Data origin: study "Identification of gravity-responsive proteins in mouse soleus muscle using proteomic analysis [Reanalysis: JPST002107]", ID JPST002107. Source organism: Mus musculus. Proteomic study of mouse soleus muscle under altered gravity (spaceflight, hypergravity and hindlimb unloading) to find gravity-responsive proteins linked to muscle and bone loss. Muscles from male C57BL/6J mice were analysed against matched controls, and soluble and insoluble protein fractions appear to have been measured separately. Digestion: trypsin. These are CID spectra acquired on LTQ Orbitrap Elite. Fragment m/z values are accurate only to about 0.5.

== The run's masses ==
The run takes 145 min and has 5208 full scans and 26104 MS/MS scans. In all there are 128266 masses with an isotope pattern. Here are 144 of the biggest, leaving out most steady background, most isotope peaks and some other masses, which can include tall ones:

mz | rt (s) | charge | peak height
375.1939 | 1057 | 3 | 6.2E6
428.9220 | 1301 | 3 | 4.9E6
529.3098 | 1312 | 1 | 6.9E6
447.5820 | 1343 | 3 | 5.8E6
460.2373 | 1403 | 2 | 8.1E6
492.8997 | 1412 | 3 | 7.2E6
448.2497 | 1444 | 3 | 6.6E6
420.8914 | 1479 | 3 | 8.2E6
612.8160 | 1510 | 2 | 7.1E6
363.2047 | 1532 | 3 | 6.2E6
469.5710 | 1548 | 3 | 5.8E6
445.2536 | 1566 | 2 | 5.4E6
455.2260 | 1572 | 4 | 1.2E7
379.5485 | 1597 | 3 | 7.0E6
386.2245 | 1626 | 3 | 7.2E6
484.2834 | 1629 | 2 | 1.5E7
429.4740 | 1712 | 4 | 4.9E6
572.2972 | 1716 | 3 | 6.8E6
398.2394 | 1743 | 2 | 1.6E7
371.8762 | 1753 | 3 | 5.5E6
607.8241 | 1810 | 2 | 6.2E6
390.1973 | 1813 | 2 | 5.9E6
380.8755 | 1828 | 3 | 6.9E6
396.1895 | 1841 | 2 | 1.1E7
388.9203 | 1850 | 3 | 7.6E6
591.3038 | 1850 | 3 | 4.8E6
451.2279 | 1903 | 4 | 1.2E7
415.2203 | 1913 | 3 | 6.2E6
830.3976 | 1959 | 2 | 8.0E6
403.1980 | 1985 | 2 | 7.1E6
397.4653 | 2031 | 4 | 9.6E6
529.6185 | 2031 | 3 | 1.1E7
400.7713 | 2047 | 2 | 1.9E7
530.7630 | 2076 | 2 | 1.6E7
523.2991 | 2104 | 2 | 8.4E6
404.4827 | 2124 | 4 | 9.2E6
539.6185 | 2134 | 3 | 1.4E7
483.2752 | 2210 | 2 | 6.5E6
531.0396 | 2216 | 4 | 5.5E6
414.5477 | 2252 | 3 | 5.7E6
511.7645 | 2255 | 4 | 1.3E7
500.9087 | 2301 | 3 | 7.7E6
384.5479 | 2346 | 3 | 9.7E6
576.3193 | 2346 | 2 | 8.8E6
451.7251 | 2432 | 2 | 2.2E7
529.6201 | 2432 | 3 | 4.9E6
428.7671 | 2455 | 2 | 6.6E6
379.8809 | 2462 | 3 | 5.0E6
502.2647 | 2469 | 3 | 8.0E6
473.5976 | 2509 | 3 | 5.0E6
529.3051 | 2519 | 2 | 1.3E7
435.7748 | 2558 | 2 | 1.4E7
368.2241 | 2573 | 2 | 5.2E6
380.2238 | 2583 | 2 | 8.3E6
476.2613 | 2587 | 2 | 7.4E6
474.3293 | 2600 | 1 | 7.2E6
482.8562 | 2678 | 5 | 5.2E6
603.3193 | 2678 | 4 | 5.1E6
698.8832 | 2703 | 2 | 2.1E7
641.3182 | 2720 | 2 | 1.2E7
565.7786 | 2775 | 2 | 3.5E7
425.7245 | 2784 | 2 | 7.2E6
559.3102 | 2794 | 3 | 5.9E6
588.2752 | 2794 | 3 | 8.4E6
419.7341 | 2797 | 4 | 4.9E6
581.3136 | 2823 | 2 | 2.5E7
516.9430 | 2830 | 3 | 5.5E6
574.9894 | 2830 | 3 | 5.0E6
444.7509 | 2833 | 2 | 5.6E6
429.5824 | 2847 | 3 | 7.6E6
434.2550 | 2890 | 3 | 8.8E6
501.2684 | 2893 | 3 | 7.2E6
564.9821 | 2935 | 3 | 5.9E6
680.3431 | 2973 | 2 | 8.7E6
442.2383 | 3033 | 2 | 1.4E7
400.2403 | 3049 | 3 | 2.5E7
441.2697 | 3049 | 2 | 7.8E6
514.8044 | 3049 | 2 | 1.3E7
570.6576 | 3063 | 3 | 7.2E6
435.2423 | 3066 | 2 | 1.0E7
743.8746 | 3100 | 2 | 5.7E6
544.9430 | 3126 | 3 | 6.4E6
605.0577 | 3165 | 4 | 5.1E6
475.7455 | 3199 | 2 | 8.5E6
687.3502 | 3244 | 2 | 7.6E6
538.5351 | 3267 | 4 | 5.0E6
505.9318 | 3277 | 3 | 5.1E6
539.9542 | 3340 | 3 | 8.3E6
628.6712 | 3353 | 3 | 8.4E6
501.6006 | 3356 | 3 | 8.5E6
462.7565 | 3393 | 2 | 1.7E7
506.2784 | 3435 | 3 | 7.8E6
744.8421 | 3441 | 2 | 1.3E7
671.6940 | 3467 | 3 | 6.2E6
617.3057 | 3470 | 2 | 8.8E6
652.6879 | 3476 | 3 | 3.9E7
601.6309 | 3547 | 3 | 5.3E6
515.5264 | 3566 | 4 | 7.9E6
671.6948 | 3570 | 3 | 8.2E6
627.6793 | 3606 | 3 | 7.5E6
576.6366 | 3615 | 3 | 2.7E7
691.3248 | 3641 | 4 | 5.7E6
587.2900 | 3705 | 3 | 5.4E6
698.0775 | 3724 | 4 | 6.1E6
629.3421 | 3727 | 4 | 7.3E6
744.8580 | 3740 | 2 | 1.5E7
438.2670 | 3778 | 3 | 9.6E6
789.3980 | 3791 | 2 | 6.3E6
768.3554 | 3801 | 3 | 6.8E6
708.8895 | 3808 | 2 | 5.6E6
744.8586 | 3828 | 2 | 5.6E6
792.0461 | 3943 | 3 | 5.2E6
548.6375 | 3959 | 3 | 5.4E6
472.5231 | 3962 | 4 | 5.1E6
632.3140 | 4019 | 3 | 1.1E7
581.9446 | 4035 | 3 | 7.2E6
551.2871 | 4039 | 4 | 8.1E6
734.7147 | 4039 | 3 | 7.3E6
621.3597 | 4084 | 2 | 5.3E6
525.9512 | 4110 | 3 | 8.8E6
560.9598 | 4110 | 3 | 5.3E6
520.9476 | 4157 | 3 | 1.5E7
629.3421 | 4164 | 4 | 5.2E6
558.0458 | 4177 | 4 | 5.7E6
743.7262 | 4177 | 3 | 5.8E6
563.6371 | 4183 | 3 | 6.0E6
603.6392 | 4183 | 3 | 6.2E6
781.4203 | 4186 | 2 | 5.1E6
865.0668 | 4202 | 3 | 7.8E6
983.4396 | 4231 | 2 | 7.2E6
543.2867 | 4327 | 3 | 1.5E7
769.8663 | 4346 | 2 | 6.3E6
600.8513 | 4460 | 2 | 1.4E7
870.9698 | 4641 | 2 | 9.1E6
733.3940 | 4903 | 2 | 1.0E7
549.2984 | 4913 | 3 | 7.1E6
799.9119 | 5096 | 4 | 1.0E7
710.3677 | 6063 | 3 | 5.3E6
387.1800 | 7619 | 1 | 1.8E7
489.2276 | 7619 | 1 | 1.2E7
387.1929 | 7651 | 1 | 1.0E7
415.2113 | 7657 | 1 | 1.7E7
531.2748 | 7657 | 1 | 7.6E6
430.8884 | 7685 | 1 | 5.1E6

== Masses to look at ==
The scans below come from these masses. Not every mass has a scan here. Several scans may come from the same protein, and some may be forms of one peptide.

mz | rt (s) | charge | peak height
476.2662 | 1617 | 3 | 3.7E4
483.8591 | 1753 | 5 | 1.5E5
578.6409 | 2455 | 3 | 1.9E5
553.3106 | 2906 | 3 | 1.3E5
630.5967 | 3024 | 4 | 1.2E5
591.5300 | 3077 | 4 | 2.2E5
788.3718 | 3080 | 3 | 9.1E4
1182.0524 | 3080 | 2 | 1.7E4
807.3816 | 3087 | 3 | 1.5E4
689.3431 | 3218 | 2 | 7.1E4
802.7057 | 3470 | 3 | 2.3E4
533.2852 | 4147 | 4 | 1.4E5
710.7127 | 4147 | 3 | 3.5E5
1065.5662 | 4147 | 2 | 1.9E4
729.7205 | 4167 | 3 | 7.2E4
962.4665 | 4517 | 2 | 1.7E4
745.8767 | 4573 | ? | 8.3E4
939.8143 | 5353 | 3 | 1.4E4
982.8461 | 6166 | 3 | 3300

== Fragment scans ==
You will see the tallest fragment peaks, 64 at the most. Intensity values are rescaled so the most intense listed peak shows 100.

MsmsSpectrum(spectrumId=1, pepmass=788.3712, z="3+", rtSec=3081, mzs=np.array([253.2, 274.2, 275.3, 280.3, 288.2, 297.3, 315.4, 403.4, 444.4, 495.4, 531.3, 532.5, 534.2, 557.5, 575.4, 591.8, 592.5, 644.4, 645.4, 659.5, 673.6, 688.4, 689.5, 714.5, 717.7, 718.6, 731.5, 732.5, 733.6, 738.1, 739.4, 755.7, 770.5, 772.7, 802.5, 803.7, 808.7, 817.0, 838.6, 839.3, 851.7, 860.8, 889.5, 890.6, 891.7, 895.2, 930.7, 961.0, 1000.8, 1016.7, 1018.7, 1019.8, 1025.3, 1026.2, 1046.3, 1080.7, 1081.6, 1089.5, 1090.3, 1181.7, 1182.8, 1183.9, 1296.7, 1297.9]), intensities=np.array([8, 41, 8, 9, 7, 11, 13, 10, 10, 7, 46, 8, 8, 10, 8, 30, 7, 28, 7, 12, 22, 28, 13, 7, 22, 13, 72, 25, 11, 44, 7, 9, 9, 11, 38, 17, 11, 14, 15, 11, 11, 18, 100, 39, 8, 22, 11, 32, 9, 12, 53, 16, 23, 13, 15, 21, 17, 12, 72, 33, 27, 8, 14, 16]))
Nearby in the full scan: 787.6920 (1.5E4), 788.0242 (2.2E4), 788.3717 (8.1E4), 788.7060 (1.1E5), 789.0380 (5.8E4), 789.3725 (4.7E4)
Best hit: GKEEMLNQHDYESASLQEVR
P(correct): 0.99
Also possible: nothing close
Matched peaks: 274.2 (y2), 403.4 (y3), 531.3 (y4), 644.4 (y5), 731.5 (y6), 802.5 (y7), 889.5 (y8), 1018.7 (y9), 1181.7 (y10), 1296.7 (y11), 717.7 (y12^2), 838.6 (y14^2), 895.2 (y15^2), 1025.3 (y17^2), 1089.5 (y18^2), 444.4 (b4), 575.4 (b5), 288.2 (b5^2), 688.4 (b6), 534.2 (b9^2), 673.6 (b11^2), 738.1 (b12^2), 817.0 (b14^2), 860.8 (b15^2), 714.5 (y6-NH3), 1080.7 (y18-H2O^2), 297.3 (b3-H2O), 591.8 (b10^2 or y10^2), 532.5 (y4 M+1), 645.4 (y5 M+1), 689.5 (b6 M+1), 732.5 (y6 M+1), 803.7 (y7 M+1), 890.6 (y8 M+1), 1019.8 (y9 M+1), 1182.8 (y10 M+1)

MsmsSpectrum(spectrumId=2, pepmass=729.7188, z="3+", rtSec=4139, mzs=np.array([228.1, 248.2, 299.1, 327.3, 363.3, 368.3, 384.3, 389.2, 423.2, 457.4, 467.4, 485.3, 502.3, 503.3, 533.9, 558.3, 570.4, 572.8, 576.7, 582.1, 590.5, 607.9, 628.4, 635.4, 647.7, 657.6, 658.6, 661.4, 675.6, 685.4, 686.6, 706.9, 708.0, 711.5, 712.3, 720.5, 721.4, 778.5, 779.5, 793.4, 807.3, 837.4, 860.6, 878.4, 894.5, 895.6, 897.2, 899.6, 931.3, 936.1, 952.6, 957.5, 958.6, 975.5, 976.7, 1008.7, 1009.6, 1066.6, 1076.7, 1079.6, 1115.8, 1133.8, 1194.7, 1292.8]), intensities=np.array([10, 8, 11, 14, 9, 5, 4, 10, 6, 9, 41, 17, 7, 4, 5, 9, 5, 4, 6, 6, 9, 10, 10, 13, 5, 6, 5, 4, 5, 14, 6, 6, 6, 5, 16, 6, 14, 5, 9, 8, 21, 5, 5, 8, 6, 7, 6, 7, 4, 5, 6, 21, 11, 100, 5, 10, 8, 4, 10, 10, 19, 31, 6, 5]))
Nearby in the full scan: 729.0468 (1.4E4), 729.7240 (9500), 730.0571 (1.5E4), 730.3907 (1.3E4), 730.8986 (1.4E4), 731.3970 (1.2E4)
Best hit: (cam)-LRKDDPIGNLNTAFEVAEK
P(correct): 0.55
Also possible: LRK(cam)DDPIGNLNTAFEVAEK, 0.10
Matched peaks (top candidate): 793.4 (y7), 894.5 (y8), 1008.7 (y9), 1292.8 (y12), 931.3 (y17^2), 327.3 (b2), 228.1 (b3^2), 570.4 (b4), 685.4 (b5), 895.6 (b7), 952.6 (b8), 1066.6 (b9), 533.9 (b9^2), 590.5 (b10^2), 807.3 (b14^2), 558.3 (y5-NH3), 1009.6 (y9 M+1)

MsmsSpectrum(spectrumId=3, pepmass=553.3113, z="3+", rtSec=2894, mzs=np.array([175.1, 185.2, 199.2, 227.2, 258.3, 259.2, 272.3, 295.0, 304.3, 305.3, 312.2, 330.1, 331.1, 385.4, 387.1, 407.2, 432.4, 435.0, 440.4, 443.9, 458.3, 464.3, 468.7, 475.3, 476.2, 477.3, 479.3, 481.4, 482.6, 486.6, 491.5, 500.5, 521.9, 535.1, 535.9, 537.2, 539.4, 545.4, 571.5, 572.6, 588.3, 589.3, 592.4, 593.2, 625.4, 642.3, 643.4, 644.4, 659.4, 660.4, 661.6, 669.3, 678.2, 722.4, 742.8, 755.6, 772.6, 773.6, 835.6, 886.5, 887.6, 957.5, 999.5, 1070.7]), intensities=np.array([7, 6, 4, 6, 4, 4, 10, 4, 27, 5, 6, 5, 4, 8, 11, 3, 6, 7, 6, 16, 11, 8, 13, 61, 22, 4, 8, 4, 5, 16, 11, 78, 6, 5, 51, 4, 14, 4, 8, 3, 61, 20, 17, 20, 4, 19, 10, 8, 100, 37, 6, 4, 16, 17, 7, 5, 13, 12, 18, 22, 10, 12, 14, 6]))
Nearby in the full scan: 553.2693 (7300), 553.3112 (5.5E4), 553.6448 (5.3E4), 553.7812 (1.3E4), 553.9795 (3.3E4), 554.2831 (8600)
Best hit: IC(cam)GALSVALPSLM(cam)LR
P(correct): 0.75
Also possible: nothing close
Matched peaks: 175.1 (y1), 476.2 (y3), 589.3 (y4), 886.5 (y7), 443.9 (y7^2), 957.5 (y8), 479.3 (y8^2), 458.3 (y3-H2O), 659.4 (y5-NH3), 387.1 (b8^2 or y6^2), 477.3 (y3 M+1), 660.4 (y5-NH3 M+1), 887.6 (y7 M+1)

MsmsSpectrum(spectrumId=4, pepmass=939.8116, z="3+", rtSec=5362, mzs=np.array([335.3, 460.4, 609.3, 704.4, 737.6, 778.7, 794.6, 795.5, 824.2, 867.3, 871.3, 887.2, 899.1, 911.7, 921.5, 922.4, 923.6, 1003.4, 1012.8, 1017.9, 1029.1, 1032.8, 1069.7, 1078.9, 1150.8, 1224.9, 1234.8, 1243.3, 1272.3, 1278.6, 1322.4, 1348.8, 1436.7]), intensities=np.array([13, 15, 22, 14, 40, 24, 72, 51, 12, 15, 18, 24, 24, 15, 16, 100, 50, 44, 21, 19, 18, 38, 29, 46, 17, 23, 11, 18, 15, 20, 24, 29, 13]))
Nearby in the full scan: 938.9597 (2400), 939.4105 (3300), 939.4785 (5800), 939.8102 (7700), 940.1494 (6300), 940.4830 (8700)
Best hit: LMPLLR(cit)QEELESVEAGVQGGAFEGTR
P(correct): 0.55
Also possible: LMPLLRQ(deam)EELESVEAGVQGGAFEGTR, 0.25
Matched peaks (top candidate): 609.3 (y5), 737.6 (y7), 794.6 (y8), 922.4 (y9), 1078.9 (y11), 1224.9 (b10), 899.1 (b16^2), 1012.8 (b18^2), 1069.7 (b20^2), 1243.3 (b23^2), 1322.4 (b25^2), 1278.6 (y13 or y24-H2O^2), 923.6 (y9 M+1)

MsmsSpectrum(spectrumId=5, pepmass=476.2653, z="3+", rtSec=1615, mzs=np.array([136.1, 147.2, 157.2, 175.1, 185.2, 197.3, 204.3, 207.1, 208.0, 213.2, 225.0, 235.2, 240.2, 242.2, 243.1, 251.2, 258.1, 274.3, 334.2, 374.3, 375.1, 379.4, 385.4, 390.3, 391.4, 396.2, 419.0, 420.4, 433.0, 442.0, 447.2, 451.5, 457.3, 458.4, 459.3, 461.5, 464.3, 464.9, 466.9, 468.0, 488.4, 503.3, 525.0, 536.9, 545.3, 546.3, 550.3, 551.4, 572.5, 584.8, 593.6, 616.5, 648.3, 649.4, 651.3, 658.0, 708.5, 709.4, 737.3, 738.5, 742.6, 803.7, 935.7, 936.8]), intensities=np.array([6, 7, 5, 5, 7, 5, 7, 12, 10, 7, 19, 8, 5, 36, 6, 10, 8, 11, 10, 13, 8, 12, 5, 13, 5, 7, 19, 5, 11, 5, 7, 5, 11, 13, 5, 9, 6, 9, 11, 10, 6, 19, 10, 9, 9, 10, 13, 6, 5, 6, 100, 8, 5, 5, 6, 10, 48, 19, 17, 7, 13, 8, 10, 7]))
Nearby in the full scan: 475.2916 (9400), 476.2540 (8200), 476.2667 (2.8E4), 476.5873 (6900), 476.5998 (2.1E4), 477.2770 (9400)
Best hit: LQHLAEK(cam)FQQK
P(correct): 0.45
Also possible: LQHLAE(cam)KFQQK, 0.30
Matched peaks (top candidate): 147.2 (y1), 550.3 (y4), 433.0 (y6^2), 935.7 (y7), 525.0 (y8^2), 593.6 (y9^2), 242.2 (b2), 545.3 (b5-H2O), 551.4 (y4 M+1), 936.8 (y7 M+1)

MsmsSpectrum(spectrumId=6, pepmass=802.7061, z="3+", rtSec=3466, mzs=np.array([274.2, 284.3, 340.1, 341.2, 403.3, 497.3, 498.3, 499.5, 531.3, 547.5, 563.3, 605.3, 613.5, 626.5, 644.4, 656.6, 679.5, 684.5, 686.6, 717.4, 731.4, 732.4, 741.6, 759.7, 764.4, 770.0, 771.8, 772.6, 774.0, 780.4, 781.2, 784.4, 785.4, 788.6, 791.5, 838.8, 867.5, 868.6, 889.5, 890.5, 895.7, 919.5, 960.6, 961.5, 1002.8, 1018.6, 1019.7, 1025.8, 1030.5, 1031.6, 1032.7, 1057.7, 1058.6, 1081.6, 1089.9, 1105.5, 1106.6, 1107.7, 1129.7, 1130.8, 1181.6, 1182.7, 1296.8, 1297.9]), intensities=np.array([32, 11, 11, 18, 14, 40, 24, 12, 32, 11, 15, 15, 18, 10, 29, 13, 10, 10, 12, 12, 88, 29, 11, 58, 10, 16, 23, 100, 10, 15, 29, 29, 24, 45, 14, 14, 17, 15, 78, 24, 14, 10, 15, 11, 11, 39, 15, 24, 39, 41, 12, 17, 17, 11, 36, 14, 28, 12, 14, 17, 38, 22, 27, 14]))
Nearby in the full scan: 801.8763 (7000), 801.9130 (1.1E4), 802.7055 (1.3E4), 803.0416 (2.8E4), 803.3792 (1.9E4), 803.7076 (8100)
Compared with scan 1, this peptide measures about 43.00 Da heavier. Shared peaks include that scan's y3, y4, y5, y8, y9, y10, y12^2 and y18^2. Moved by the same mass, divided by the ion's charge: that scan's b12^2 to 759.7.
Best hit: GK(carb)EEMLNQHDYESASLQEVR
P(correct): 0.55
Also possible: (carb)-GKEEMLNQHDYESASLQEVR, 0.35
Matched peaks (top candidate): 274.2 (y2), 403.3 (y3), 531.3 (y4), 644.4 (y5), 889.5 (y8), 1018.6 (y9), 1181.6 (y10), 717.4 (y12^2), 960.6 (y16^2), 1089.9 (y18^2), 613.5 (b10^2), 759.7 (b12^2), 1002.8 (b17^2), 784.4 (y7-H2O), 341.2 (b3-NH3), 731.4 (y6 or b6), 838.8 (y14^2 or b14^2), 890.5 (y8 M+1), 1019.7 (y9 M+1), 1182.7 (y10 M+1)

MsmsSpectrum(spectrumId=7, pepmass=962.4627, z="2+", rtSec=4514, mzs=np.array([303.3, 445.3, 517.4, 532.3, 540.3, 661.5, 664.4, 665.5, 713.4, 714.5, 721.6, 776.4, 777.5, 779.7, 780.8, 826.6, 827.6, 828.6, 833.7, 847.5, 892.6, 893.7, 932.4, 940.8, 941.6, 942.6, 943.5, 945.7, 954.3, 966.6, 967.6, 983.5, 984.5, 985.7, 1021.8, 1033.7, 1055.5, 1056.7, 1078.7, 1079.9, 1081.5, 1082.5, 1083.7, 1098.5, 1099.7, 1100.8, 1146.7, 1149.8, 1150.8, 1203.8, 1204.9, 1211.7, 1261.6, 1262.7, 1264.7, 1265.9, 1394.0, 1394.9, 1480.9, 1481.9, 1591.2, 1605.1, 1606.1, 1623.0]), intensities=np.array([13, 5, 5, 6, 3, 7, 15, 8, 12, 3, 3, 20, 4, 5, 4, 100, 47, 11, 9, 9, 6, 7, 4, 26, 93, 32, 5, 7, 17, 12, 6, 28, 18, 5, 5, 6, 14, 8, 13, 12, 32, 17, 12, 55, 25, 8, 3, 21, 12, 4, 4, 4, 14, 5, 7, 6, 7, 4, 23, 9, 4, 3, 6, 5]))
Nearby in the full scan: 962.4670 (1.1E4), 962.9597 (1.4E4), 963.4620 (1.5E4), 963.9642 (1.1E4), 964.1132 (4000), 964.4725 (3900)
Best hit: (carb)-AYTGREFDDLPLAEQR
P(correct): 0.30
Also possible: nothing close
Matched peaks: 303.3 (y2), 713.4 (y6), 826.6 (y7), 941.6 (y8), 1203.8 (y10), 983.5 (b8), 1098.5 (b9), 1211.7 (b10), 966.6 (b8-NH3), 1081.5 (b9-NH3), 714.5 (y6 M+1), 827.6 (y7 M+1), 942.6 (y8 M+1), 967.6 (b8-NH3 M+1), 984.5 (b8 M+1), 1082.5 (b9-NH3 M+1), 1099.7 (b9 M+1), 1204.9 (y10 M+1)

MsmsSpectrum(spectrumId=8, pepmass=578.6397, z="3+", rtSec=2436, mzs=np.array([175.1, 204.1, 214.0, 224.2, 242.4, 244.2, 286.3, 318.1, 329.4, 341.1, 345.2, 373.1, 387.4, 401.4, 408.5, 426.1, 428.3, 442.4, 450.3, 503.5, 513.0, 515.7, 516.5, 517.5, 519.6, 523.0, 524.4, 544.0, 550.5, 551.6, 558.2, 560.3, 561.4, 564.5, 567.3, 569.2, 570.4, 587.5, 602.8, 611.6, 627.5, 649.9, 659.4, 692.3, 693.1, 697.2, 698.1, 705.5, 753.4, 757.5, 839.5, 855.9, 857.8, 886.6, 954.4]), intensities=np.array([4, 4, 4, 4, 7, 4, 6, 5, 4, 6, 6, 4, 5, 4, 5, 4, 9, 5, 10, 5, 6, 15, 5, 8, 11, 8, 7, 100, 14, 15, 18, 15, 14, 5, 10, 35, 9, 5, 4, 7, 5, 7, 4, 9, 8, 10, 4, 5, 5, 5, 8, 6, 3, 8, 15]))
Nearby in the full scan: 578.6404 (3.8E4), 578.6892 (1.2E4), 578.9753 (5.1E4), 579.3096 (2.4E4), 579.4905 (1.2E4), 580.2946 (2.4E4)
Best hit: no confident match

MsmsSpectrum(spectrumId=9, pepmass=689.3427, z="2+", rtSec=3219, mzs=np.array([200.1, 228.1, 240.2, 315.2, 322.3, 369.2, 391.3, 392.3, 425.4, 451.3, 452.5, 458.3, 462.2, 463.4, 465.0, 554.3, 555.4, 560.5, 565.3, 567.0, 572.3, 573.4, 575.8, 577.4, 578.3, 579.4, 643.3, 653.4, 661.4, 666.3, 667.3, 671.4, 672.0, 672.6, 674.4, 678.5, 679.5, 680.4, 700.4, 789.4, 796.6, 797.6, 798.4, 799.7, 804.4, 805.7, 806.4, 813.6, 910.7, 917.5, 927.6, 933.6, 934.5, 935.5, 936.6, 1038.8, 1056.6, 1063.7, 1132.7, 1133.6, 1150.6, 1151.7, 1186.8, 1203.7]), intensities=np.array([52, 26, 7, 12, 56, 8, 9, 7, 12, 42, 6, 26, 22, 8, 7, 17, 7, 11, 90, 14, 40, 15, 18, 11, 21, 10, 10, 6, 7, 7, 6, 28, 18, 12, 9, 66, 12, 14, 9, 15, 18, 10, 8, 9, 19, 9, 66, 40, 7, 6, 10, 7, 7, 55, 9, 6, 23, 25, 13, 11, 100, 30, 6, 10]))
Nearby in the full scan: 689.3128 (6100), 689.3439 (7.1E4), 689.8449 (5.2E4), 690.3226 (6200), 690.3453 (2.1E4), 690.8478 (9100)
Best hit: (cam)-GLSQEQLNEFR
P(correct): 0.65
Also possible: nothing close
Matched peaks: 322.3 (y2), 451.3 (y3), 565.3 (y4), 678.5 (y5), 806.4 (y6), 935.5 (y7), 1063.7 (y8), 1150.6 (y9), 575.8 (y9^2), 228.1 (b2), 315.2 (b3), 572.3 (b5), 700.4 (b6), 813.6 (b7), 927.6 (b8), 1056.6 (b9), 1203.7 (b10), 661.4 (y5-NH3), 917.5 (y7-H2O), 1132.7 (y9-H2O), 425.4 (b4-H2O), 554.3 (b5-H2O), 200.1 (a2), 680.4 (prec-H2O^2), 573.4 (b5 M+1), 679.5 (y5 M+1), 936.6 (y7 M+1), 1151.7 (y9 M+1)

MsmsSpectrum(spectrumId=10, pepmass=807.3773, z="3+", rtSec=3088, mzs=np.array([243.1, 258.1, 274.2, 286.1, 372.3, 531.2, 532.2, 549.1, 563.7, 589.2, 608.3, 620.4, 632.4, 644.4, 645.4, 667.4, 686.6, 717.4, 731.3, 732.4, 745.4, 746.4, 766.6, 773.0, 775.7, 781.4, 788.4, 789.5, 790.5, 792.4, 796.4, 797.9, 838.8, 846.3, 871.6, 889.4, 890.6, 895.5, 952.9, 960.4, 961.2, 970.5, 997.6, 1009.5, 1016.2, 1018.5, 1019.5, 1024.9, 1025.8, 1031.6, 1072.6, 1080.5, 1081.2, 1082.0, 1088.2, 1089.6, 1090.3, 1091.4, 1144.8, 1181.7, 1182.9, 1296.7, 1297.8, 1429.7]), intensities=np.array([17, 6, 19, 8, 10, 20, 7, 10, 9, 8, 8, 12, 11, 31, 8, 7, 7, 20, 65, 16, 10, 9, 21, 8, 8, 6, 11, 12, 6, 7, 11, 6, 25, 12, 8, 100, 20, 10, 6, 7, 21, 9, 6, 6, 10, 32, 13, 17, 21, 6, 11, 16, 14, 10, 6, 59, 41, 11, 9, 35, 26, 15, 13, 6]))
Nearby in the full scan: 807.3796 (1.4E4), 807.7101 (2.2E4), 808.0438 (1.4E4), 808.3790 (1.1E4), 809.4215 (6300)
Best hit: (cam)-GKEEMLNQHDYESASLQEVR
P(correct): 0.40
Also possible: GK(cam)EEMLNQHDYESASLQEVR, 0.35
Matched peaks (top candidate): 274.2 (y2), 531.2 (y4), 644.4 (y5), 731.3 (y6), 889.4 (y8), 1018.5 (y9), 1181.7 (y10), 1296.7 (y11), 781.4 (y13^2), 838.8 (y14^2), 960.4 (y16^2), 1024.9 (y17^2), 1089.6 (y18^2), 243.1 (b2), 372.3 (b3), 632.4 (b5), 745.4 (b6), 620.4 (b10^2), 766.6 (b12^2), 1009.5 (b17^2), 1080.5 (y18-H2O^2), 970.5 (b8-NH3), 717.4 (y12^2 or a6), 532.2 (y4 M+1), 645.4 (y5 M+1), 732.4 (y6 M+1), 1019.5 (y9 M+1), 1297.8 (y11 M+1)

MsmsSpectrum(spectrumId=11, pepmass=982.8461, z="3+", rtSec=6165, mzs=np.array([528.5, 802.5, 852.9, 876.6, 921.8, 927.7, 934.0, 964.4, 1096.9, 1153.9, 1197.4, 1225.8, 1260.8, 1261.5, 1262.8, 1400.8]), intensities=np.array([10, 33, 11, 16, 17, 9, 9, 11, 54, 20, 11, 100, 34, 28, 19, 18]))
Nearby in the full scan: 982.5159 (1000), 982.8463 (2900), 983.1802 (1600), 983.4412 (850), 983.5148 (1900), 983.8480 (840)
Best hit: LAAGLAGSLEEQMAGLRQQEQNIINYK picked at isotope +1
P(correct): 0.35
Also possible: LAAGLAGSLEEQMAGLRQQEQNIIN(deam)YK, 0.05; LAAGLAGSLEEQMAGLRQQEQN(deam)IINYK, 0.05
Matched peaks (top candidate): 802.5 (y13^2), 1096.9 (y18^2), 1260.8 (y22^2), 1261.5 (b24^2)

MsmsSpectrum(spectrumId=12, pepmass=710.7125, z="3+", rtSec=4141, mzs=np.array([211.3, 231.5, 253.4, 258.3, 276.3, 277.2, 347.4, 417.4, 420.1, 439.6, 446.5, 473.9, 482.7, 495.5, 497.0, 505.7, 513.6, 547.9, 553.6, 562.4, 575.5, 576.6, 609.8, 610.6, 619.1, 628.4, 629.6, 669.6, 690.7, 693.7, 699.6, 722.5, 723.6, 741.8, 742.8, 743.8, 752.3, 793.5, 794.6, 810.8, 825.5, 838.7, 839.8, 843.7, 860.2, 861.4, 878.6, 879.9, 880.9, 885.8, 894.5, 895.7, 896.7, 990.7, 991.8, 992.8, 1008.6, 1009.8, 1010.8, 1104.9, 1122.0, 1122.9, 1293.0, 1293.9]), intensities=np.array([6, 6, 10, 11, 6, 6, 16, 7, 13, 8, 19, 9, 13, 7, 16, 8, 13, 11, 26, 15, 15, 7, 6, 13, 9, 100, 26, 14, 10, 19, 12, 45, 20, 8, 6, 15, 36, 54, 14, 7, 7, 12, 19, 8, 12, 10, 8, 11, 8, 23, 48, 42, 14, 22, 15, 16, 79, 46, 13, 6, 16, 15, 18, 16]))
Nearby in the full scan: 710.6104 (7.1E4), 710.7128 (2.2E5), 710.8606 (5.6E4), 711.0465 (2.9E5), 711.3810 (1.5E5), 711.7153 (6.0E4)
Best hit: LRKDDPIGNLNTAFEVAEK
P(correct): 0.99
Also possible: nothing close
Matched peaks: 276.3 (y2), 347.4 (y3), 446.5 (y4), 575.5 (y5), 722.5 (y6), 793.5 (y7), 894.5 (y8), 1008.6 (y9), 1293.0 (y12), 752.3 (y14^2), 513.6 (b4), 628.4 (b5), 838.7 (b7), 420.1 (b7^2), 505.7 (b9^2), 669.6 (b12^2), 992.8 (b18^2), 258.3 (y2-H2O), 253.4 (b2-NH3), 495.5 (b4-H2O), 878.6 (b8-NH3), 576.6 (y5 M+1), 629.6 (b5 M+1), 723.6 (y6 M+1), 794.6 (y7 M+1), 1293.9 (y12 M+1)

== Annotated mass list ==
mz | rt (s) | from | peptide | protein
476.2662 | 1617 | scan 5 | LQHLAEK(cam)FQQK (only a guess) | Actn3, if the peptide is right
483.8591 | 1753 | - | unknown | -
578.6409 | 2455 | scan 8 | unknown | -
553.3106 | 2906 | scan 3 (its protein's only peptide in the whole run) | IC(cam)GALSVALPSLM(cam)LR (uncertain) | Dusp9, if the peptide is right (rests on one peptide)
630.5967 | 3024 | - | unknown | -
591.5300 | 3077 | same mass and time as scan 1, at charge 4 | GKEEMLNQHDYESASLQEVR | Actn3
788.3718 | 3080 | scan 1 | GKEEMLNQHDYESASLQEVR | Actn3
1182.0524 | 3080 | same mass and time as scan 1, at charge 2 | GKEEMLNQHDYESASLQEVR | Actn3
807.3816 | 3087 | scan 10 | (cam)-GKEEMLNQHDYESASLQEVR (only a guess) | Actn3, if the peptide is right
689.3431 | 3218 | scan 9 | (cam)-GLSQEQLNEFR (uncertain) | Actn3, if the peptide is right
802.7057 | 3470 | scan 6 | GK(carb)EEMLNQHDYESASLQEVR (site uncertain) | Actn3
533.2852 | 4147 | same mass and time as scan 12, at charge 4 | LRKDDPIGNLNTAFEVAEK | Actn3
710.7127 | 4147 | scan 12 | LRKDDPIGNLNTAFEVAEK | Actn3
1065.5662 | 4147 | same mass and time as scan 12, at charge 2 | LRKDDPIGNLNTAFEVAEK | Actn3
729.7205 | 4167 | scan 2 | (cam)-LRKDDPIGNLNTAFEVAEK (uncertain) | Actn3, if the peptide is right
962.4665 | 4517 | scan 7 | (carb)-AYTGREFDDLPLAEQR (only a guess) | Atp2a1, if the peptide is right
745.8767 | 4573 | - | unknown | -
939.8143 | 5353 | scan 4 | LMPLLR(cit)QEELESVEAGVQGGAFEGTR (site uncertain) | Ehd2
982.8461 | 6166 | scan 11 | LAAGLAGSLEEQMAGLRQQEQNIINYK picked at isotope +1 (only a guess) | Actn3, if the peptide is right

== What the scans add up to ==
- Scans 1, 6 and 12: 2 peptides of Alpha-actinin-3 (Actn3, O88990). These scans cover residues 209-227 and 425-444 of its 900 residues. Scans 2, 5, 9, 10 and 11 may belong here too.